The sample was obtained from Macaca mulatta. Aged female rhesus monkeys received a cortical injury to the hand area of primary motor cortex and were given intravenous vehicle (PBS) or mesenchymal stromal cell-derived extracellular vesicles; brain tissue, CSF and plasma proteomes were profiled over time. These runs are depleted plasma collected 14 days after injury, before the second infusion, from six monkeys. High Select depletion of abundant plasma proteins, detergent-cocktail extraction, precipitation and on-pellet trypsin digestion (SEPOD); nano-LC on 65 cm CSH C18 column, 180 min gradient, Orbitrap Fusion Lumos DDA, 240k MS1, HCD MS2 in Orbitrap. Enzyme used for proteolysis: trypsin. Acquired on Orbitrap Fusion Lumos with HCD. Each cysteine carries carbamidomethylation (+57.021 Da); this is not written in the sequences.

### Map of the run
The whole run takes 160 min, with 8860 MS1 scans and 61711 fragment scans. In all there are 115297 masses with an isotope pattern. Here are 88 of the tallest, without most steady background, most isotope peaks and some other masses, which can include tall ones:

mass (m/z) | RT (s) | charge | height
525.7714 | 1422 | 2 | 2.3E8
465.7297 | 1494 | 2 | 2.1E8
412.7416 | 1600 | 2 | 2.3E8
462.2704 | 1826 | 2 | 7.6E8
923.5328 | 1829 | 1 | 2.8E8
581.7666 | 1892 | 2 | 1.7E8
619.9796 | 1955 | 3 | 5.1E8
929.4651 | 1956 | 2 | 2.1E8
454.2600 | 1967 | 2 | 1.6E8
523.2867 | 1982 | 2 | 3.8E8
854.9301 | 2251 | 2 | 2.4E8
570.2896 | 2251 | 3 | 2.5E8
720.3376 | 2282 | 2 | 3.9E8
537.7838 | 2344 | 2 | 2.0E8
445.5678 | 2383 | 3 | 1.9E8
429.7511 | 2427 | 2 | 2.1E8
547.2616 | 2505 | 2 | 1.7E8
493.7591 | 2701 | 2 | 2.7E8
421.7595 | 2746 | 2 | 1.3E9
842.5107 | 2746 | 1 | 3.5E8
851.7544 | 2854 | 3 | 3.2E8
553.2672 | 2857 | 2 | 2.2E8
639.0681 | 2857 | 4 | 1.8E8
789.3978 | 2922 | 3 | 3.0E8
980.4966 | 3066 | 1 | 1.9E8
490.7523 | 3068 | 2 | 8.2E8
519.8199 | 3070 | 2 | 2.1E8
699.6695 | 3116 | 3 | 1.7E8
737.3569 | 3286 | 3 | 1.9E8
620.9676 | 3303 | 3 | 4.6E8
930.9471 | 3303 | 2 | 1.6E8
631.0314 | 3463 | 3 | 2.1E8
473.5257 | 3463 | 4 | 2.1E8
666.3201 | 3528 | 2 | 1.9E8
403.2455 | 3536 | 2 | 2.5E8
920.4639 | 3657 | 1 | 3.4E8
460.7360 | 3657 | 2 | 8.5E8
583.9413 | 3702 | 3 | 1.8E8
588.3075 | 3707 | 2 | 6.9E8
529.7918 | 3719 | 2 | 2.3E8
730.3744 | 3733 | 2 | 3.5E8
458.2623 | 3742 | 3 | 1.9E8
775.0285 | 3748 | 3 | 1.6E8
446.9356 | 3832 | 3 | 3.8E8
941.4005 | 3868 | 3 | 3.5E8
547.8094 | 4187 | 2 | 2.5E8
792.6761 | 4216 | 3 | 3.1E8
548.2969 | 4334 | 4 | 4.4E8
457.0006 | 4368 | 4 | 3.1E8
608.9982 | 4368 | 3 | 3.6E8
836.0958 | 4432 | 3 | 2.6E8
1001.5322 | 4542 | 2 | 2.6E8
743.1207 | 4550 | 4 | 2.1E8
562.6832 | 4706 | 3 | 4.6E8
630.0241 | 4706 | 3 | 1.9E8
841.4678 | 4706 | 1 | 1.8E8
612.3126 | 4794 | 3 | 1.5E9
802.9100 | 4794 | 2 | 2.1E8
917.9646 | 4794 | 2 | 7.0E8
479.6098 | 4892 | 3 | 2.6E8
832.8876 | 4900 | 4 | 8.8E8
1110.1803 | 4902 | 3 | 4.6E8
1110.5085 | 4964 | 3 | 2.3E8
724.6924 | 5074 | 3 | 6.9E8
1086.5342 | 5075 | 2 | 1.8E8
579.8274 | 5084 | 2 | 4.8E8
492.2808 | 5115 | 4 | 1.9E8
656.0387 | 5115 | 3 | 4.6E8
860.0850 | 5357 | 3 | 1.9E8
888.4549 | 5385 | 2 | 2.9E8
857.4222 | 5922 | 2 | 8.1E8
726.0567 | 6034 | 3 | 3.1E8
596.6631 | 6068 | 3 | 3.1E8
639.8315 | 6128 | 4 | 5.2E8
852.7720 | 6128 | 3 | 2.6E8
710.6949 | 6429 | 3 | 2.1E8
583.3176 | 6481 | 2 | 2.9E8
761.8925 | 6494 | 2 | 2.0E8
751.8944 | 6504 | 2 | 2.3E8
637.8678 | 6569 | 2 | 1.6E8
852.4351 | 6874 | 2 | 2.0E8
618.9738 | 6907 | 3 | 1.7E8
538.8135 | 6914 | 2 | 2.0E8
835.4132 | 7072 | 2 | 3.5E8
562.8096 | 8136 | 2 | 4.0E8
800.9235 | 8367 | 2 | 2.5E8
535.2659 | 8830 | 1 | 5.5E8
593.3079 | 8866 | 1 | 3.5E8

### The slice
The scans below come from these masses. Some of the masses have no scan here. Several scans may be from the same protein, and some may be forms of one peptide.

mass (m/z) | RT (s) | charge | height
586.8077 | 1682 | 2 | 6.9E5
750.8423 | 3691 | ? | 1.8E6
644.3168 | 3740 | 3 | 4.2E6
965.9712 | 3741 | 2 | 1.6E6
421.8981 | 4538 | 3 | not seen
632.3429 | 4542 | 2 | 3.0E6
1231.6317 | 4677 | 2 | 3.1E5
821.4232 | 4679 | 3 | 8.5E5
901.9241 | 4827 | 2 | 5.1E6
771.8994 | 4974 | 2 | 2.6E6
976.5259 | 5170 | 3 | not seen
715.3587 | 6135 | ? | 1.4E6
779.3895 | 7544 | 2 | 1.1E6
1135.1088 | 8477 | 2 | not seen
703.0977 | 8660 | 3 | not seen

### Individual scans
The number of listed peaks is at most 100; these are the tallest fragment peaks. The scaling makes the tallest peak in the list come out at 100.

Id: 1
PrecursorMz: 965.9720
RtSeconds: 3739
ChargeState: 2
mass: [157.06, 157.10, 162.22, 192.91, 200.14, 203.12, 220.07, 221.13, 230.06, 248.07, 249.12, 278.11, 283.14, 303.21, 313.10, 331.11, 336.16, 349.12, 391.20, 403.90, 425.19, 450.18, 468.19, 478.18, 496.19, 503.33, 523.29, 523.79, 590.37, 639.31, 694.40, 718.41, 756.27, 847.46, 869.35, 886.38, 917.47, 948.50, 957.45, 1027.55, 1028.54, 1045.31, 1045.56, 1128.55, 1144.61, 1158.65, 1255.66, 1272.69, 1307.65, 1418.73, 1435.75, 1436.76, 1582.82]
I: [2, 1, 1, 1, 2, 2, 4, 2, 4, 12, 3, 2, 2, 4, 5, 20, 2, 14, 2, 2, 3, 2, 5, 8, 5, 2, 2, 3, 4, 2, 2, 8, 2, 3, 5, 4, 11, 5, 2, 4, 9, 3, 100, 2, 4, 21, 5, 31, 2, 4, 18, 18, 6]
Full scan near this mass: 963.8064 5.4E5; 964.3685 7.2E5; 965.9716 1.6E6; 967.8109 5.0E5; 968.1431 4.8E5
Proposed sequence: CSTFYNLPTEQSSLRK
P(correct): 0.99
Assignments: y2 +RK (303.21); y4 +SL (503.33); y5 +S (590.37); y6 +Q (718.41); y7 +E (847.46); y8 +T (948.50); y9 +P (1045.56); y9 2+ (523.29); y10 +L (1158.65); y11 +N (1272.69); y12 +Y (1435.75); y13 +F (1582.82); b2 +CS (248.07); b3 +T (349.12); b4 +F (496.19); b7 +YNL (886.38); y9-H2O (1027.55); y9-NH3 (1028.54); y11-NH3 (1255.66); y12-NH3 (1418.73); b2-H2O (230.06); b3-H2O (331.11); b4-H2O (478.18); b6-NH3 (756.27); b7-NH3 (869.35); a2 (220.07); a4 (468.19); precursor-NH3 2+ (957.45); TF-CO internal (221.13); TF internal (249.12); YN internal (278.11); STF internal (336.16); YNL internal (391.20); y9 2+ iso1 (523.79); y12 iso1 (1436.76)

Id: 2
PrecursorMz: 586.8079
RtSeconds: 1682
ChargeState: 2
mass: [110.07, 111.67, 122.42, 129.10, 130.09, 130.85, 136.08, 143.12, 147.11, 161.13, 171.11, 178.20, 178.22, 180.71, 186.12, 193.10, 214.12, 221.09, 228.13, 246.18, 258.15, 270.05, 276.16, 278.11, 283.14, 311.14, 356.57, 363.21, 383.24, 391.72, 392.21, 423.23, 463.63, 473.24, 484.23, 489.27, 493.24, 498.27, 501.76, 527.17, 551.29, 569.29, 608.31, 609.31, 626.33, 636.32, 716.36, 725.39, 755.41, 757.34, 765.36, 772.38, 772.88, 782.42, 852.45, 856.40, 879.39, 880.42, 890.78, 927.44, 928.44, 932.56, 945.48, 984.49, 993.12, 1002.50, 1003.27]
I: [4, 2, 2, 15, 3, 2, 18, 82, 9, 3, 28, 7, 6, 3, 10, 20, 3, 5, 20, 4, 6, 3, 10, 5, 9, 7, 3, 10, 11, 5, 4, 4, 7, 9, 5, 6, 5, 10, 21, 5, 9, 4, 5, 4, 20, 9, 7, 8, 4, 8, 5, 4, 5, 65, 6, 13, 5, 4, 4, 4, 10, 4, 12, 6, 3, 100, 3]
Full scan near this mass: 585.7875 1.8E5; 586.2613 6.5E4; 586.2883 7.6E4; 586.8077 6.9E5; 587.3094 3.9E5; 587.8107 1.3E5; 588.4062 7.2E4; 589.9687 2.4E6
Proposed sequence: AVGYGVQDHVK
P(correct): 0.99
Assignments: y1 +K (147.11); y2 +V (246.18); y3 +H (383.24); y4 +D (498.27); y5 +Q (626.33); y6 +V (725.39); y6 2+ (363.21); y7 +G (782.42); y7 2+ (391.72); y8 +Y (945.48); y8 2+ (473.24); y9 +G (1002.50); y9 2+ (501.76); y10 2+ +V (551.29); b2 +AV (171.11); b3 +G (228.13); b9 (927.44); y1-H2O (129.10); y1-NH3 (130.09); y5-H2O (608.31); y5-NH3 (609.31); y9-H2O (984.49); y9-NH3 2+ (493.24); a2 (143.12); GY-CO internal (193.10); GY internal (221.09); GYG internal (278.11); imm. H (110.07); imm. Y (136.08)

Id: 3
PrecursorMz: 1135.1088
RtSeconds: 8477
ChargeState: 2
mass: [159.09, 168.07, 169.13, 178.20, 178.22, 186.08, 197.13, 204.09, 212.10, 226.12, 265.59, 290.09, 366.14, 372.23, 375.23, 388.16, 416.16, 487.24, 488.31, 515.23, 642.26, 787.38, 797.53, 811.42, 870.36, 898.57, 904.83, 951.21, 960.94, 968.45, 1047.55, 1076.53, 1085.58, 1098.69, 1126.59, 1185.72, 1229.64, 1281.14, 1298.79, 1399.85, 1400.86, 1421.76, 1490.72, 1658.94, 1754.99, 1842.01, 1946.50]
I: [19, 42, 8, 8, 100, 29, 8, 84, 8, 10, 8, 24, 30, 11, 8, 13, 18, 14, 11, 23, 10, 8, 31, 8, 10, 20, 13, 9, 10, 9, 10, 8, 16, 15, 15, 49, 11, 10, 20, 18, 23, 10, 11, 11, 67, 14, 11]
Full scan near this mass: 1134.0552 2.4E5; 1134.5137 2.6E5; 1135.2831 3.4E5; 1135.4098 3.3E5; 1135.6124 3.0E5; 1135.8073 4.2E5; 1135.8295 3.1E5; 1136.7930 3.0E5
Proposed sequence: VPTGCPEQ(deam)TLSSLTPVIILSR
P(correct): 0.95
Assignments: y3 +LSR (375.23); y4 +I (488.31); y7 +PVI (797.53); y8 +T (898.57); y10 +SL (1098.69); y11 +S (1185.72); y12 +L (1298.79); y13 +T (1399.85); y16 +PEQ(deam) (1754.99); y20 2+ (1085.58); b2 +VP (197.13); b5 +TGC (515.23); b8 +PEQ(deam) (870.36); a2 (169.13); a5 (487.24); precursor-NH3 2+ (1126.59); PTGC internal (416.16); PTGCPE internal (642.26); y13 iso1 (1400.86)

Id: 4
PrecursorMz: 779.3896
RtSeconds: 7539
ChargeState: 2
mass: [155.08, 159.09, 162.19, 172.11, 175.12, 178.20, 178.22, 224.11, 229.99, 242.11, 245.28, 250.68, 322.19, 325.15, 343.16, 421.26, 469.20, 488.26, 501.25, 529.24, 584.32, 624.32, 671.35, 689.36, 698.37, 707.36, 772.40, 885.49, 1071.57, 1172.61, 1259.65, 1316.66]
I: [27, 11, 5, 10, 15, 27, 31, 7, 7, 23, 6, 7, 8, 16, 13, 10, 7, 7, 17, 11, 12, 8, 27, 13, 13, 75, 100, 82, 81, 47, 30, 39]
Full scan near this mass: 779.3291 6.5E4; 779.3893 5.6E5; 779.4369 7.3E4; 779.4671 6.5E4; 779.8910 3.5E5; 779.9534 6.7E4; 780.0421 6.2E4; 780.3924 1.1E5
Proposed sequence: GSPGSTWLTSYVFR
P(correct): 0.99
Assignments: y1 +R (175.12); y2 +F (322.19); y3 +V (421.26); y4 +Y (584.32); y5 +S (671.35); y6 +T (772.40); y7 +L (885.49); y8 +W (1071.57); y9 +T (1172.61); y10 +S (1259.65); y11 +G (1316.66); y12 2+ +P (707.36); b3 +GSP (242.11); y12-H2O 2+ (698.37); b3-H2O (224.11); PG internal (155.08); PGST internal (343.16); imm. W (159.09)

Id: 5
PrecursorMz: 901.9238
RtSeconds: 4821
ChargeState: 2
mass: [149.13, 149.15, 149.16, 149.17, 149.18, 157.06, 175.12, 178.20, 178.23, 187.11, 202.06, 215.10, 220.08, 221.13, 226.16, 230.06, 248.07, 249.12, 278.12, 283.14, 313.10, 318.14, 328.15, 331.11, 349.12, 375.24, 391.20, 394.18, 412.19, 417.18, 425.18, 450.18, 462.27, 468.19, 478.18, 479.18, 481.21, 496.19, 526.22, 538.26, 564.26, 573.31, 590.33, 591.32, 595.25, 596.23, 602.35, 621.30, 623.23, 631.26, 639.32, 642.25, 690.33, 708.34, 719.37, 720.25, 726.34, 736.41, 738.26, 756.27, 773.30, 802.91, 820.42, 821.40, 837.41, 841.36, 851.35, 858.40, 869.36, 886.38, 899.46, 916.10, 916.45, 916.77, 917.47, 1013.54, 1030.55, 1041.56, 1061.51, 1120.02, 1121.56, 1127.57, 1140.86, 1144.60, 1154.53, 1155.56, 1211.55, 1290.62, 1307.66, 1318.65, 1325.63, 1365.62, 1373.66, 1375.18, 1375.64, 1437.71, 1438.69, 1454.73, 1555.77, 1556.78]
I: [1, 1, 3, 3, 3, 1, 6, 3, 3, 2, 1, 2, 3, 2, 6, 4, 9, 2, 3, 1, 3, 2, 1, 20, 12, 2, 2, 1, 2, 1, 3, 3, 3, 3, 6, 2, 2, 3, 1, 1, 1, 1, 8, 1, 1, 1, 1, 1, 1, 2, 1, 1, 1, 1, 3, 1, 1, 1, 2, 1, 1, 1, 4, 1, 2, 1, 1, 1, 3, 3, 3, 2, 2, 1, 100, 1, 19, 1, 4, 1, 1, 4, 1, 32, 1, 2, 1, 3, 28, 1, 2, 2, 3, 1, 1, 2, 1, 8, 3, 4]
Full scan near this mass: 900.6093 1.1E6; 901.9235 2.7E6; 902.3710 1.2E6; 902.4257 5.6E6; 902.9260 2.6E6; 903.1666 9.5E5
Relative to scan 1, the neutral mass is about 128.10 Da lighter. The peaks in common include scan 1's b2, b3, b4 and b7. Moved by the same mass: that scan's y2 to 175.12 (y1 here), y4 to 375.24 (y3 here), y5 to 462.27 (y4 here), y6 to 590.33 (y5 here), y7 to 719.37 (y6 here).
Proposed sequence: CSTFYNLPTEQSSLR
P(correct): 0.99
Assignments: y1 +R (175.12); y3 +SL (375.24); y4 +S (462.27); y5 +Q (590.33); y6 +E (719.37); y7 +T (820.42); y8 +P (917.47); y9 +L (1030.55); y10 +N (1144.60); y11 +Y (1307.66); y12 +F (1454.73); y13 +T (1555.77); b2 +CS (248.07); b3 +T (349.12); b4 +F (496.19); b6 +YN (773.30); b7 +L (886.38); y8-H2O (899.46); y9-NH3 (1013.54); y10-NH3 (1127.57); y12-NH3 (1437.71); b2-H2O (230.06); b3-H2O (331.11); b4-H2O (478.18); b6-NH3 (756.27); b7-NH3 (869.36); a2 (220.08); a4 (468.19); TF-CO internal (221.13); TF internal (249.12); YN internal (278.12); PTE internal (328.15); YNL internal (391.20); TFY-H2O internal (394.18); TFY internal (412.19); FYN internal (425.18); FYNL internal (538.26); y13 iso1 (1556.78)

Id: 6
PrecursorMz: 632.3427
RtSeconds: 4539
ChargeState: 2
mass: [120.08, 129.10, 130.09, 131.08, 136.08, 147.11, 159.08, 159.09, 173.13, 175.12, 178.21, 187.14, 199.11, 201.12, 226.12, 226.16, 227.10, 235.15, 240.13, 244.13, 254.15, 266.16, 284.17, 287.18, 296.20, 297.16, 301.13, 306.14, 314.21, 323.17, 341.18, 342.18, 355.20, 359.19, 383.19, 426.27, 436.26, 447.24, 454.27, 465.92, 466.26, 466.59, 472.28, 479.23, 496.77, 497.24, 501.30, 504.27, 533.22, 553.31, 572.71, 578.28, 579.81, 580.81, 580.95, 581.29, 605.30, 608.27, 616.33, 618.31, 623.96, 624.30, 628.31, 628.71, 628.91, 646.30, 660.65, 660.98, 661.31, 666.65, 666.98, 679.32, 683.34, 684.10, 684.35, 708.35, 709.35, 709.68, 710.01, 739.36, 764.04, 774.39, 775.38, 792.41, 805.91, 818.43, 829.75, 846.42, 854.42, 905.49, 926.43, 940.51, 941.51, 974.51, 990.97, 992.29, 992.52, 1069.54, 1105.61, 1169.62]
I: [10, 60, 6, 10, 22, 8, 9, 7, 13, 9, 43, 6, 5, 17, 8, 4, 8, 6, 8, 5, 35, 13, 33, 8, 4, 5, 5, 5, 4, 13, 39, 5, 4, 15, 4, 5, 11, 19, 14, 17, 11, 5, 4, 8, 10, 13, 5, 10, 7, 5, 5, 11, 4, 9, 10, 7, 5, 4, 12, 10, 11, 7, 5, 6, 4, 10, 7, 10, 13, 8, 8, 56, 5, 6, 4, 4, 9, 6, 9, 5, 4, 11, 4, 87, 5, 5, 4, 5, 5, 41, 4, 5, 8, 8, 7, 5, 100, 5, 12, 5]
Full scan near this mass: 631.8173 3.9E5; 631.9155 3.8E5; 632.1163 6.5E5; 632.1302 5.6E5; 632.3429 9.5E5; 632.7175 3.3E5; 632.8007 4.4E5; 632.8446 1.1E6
Proposed sequence: GTISILTMYHK
P(correct): 0.99
Assignments: y1 +K (147.11); y2 +H (284.17); y3 +Y (447.24); y4 +M (578.28); y5 +T (679.32); y6 +L (792.41); y7 +I (905.49); y8 +S (992.52); y8 2+ (496.77); y9 +I (1105.61); y9 2+ (553.31); b2 +GT (159.08); b4 +IS (359.19); b5 +I (472.28); y1-H2O (129.10); y1-NH3 (130.09); y2-H2O (266.16); y5-H2O (661.31); y6-H2O (774.39); y6-NH3 (775.38); y8-H2O (974.51); b3-H2O (254.15); b4-H2O (341.18); b5-H2O (454.27); a2 (131.08); IS-CO internal (173.13); IS internal (201.12); ISI-H2O internal (296.20); YH internal (301.13); ISI internal (314.21); TMYH internal (533.22); imm. Y (136.08)

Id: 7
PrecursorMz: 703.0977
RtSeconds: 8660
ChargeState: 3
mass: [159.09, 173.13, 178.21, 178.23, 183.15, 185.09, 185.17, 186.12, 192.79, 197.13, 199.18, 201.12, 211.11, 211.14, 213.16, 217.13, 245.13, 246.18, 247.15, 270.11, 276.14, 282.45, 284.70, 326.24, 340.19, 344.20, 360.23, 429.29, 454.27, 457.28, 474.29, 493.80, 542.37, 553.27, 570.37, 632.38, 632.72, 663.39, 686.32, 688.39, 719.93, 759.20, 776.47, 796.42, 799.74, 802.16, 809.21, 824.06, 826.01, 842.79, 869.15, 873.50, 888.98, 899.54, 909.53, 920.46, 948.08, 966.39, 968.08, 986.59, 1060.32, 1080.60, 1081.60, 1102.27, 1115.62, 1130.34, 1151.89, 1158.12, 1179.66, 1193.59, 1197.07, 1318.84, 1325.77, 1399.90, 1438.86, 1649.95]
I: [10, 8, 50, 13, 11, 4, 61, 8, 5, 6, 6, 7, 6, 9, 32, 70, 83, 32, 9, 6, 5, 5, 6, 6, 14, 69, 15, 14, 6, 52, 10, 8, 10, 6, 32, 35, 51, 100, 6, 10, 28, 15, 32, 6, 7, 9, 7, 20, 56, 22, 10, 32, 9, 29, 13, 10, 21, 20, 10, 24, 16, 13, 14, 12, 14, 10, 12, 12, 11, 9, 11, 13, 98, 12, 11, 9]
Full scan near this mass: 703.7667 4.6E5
Proposed sequence: IVPFVLLPLEIGKVDVEVK
P(correct): 0.99
Assignments: y2 +VK (246.18); y4 +VE (474.29); y6 +VD (688.39); y8 +GK (873.50); y9 +I (986.59); y9 2+ (493.80); y12 +PLE (1325.77); y12 2+ (663.39); y13 +L (1438.86); y13 2+ (719.93); y14 2+ +L (776.47); y15 2+ +V (826.01); y16 2+ +F (899.54); y17 2+ +P (948.08); y17 3+ (632.38); b2 +IV (213.16); b4 +PF (457.28); a2 (185.17); a4 (429.29); LP-CO internal (183.15); GK internal (186.12); VP internal (197.13); LP internal (211.14); PF-CO internal (217.13); PF internal (245.13); FV internal (247.15); VLL internal (326.24); PLE internal (340.19); VPF internal (344.20); FVL internal (360.23); PFVLL internal (570.37); y17 3+ iso1 (632.72)

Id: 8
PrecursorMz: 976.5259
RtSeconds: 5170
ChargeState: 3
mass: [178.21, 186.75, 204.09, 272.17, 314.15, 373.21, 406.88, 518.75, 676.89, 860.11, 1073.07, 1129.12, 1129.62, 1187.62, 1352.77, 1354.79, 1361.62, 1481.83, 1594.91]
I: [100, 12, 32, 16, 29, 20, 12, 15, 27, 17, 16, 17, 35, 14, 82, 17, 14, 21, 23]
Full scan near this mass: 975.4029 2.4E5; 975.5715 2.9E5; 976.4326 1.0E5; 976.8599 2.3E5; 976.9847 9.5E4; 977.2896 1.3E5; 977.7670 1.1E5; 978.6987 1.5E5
Proposed sequence: AGGQIQQTSYSIVLEPQGQTQTKLVPR
P(correct): 0.60
Other possibilities: something unlisted [0.40]
Assignments: y2 +PR (272.17); y12 (1352.77); y12 2+ (676.89); y13 +E (1481.83); y14 +L (1594.91); b4 (314.15)

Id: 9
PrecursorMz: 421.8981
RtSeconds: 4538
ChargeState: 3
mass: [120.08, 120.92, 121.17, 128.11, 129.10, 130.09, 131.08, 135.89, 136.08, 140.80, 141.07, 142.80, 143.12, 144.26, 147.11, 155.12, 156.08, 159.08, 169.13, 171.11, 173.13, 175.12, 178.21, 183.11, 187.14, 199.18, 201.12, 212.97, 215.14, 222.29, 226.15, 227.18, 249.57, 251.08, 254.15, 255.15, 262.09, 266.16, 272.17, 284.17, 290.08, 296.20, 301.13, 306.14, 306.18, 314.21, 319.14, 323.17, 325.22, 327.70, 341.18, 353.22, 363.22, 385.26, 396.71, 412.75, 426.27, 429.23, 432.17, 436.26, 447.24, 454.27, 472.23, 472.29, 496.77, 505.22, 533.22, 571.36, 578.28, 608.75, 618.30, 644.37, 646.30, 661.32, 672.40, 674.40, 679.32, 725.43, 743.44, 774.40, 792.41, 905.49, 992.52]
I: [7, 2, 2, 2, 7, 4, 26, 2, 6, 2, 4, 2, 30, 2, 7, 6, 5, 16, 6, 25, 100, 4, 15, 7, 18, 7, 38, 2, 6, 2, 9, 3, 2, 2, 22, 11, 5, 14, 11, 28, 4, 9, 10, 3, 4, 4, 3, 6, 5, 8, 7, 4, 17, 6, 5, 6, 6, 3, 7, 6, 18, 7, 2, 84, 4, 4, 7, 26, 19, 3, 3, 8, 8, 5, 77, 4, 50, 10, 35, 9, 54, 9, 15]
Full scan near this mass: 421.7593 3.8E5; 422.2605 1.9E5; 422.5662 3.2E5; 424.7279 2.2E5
The same neutral mass as scan 6, at another charge and at about the same time. Shared peaks include that scan's y2, y3, y4, y5, y6, y7, y8 and y8 2+.
Proposed sequence: GTISILTMYHK
P(correct): 0.99
Assignments: y1 +K (147.11); y2 +H (284.17); y3 +Y (447.24); y4 +M (578.28); y5 +T (679.32); y6 +L (792.41); y6 2+ (396.71); y7 +I (905.49); y8 +S (992.52); y8 2+ (496.77); b2 +GT (159.08); y1-H2O (129.10); y1-NH3 (130.09); y2-H2O (266.16); y5-H2O (661.32); y6-H2O (774.40); b2-H2O (141.07); b3-H2O (254.15); b4-H2O (341.18); b5-H2O (454.27); a2 (131.08); ISI-H2O internal (296.20); ISI internal (314.21); MYH internal (432.17); TMYH internal (533.22); imm. Y (136.08)
Probably co-isolated: VATVSLPR [z=2] - b2 (171.11); y1 (175.12); y3 (385.26); y4 (472.29); y5 (571.36); y6 (672.40); y7 (743.44)

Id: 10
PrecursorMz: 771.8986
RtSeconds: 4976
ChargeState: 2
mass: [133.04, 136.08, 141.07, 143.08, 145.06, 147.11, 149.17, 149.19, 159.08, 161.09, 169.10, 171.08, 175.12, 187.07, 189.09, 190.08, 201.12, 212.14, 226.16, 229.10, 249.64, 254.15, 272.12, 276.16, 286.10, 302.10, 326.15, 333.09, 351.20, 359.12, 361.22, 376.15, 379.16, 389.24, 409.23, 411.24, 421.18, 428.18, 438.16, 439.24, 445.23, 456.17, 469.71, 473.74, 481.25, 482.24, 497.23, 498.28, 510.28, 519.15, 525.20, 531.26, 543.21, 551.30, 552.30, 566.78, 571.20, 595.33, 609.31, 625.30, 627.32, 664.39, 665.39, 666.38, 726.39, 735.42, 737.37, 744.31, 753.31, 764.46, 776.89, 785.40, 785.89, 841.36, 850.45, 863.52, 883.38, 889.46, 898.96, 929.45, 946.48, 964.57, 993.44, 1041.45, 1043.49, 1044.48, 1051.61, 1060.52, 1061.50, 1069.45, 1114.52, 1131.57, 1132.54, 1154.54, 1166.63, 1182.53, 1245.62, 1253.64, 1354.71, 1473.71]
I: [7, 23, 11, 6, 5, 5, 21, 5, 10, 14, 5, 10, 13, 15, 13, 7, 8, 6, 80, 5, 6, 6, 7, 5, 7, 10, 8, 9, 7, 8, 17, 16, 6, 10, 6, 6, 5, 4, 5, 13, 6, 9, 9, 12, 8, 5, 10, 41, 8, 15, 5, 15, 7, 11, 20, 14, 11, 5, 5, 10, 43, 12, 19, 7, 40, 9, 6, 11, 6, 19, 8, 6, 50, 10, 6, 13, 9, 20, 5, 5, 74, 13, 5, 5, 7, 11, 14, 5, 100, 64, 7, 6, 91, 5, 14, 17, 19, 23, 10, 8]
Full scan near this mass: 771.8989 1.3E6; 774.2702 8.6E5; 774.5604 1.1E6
Proposed sequence: TSTSDSTVVLYLEK
P(correct): 0.99
Assignments: y1 +K (147.11); y2 +E (276.16); y3 +L (389.24); y4 +Y (552.30); y5 +L (665.39); y6 +V (764.46); y7 +V (863.52); y8 +T (964.57); y9 +S (1051.61); y10 +D (1166.63); y12 +TS (1354.71); b2 +TS (189.09); b11 (1154.54); b2-H2O (171.08); b3-H2O (272.12); a2 (161.09); imm. Y (136.08)

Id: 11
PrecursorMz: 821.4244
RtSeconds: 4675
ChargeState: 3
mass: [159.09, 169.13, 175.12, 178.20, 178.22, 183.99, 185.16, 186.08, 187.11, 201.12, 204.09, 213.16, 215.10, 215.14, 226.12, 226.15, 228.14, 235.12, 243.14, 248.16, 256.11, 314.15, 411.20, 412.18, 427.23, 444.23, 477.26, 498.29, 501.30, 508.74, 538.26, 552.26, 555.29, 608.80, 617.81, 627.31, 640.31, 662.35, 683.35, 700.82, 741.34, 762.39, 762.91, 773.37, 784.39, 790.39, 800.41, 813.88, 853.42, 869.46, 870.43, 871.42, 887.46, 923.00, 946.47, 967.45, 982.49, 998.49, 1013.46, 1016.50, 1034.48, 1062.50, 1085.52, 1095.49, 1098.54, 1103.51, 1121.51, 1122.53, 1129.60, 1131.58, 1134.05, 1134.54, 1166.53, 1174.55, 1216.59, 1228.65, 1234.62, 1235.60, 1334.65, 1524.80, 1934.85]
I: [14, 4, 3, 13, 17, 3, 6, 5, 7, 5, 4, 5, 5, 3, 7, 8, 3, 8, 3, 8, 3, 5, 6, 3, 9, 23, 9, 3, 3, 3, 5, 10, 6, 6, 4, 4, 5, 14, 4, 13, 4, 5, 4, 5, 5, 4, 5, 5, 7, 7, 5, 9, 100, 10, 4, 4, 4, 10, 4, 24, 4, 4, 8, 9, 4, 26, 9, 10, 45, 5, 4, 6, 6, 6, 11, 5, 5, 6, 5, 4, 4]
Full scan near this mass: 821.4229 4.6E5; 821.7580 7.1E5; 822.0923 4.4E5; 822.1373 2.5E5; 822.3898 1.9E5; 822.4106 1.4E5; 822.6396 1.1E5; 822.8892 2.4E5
Proposed sequence: AGGQIQQTSYSIVLEPQGQTQTK
P(correct): 0.99
Assignments: y2 +TK (248.16); y4 +TQ (477.26); y6 +GQ (662.35); y7 +Q (790.39); y8 +P (887.46); y8 2+ (444.23); y9 +E (1016.50); y10 +L (1129.60); y11 +V (1228.65); b4 (314.15); b5 +I (427.23); b6 +Q (555.29); b7 +Q (683.35); b8 +T (784.39); b9 +S (871.42); b10 +Y (1034.48); b11 +S (1121.51); b12 +I (1234.62); y7-NH3 (773.37); y8-H2O (869.46); y8-NH3 (870.43); y9-H2O (998.49); b6-NH3 (538.26); b9-H2O (853.42); b11-H2O (1103.51); b12-H2O (1216.59); IV-CO internal (185.16); SI internal (201.12); IV internal (213.16); LE-CO internal (215.14); PQ internal (226.12); LE internal (243.14); PQGQ internal (411.20); EPQG internal (412.18)

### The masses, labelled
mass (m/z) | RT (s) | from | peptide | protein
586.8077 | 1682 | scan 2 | AVGYGVQDHVK | Complement C3 (A0A1D5QCC0)
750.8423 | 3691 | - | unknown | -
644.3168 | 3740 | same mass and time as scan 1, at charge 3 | CSTFYNLPTEQSSLRK | Complement C3 (A0A1D5QCC0)
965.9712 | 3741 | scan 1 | CSTFYNLPTEQSSLRK | Complement C3 (A0A1D5QCC0)
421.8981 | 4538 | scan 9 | GTISILTMYHK | Complement C3 (A0A1D5QCC0)
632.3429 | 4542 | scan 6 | GTISILTMYHK | Complement C3 (A0A1D5QCC0)
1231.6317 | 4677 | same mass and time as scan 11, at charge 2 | AGGQIQQTSYSIVLEPQGQTQTK | Complement C3 (A0A1D5QCC0)
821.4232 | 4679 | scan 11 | AGGQIQQTSYSIVLEPQGQTQTK | Complement C3 (A0A1D5QCC0)
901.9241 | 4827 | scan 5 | CSTFYNLPTEQSSLR | Complement C3 (A0A1D5QCC0)
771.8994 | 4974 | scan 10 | TSTSDSTVVLYLEK | Complement C3 (A0A1D5QCC0)
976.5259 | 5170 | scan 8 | AGGQIQQTSYSIVLEPQGQTQTKLVPR (uncertain) | Complement C3 (A0A1D5QCC0), if the peptide is right
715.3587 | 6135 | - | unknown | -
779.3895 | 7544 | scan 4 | GSPGSTWLTSYVFR | Complement C3 (A0A1D5QCC0)
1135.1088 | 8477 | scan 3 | VPTGCPEQ(deam)TLSSLTPVIILSR | Complement C3 (A0A1D5QCC0)
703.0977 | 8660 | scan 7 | IVPFVLLPLEIGKVDVEVK | Complement C3 (A0A1D5QCC0)

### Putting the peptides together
- Scans 1, 2, 3, 4, 5, 6, 7, 9, 10 and 11: 9 peptides of Complement C3 (LOC714514, A0A1D5QCC0). These scans cover residues 987-1016, 1023-1045, 1091-1111, 1156-1169, 1427-1437, 1521-1534 and 1573-1588 of its 1747 residues. Scan 8 may belong here too.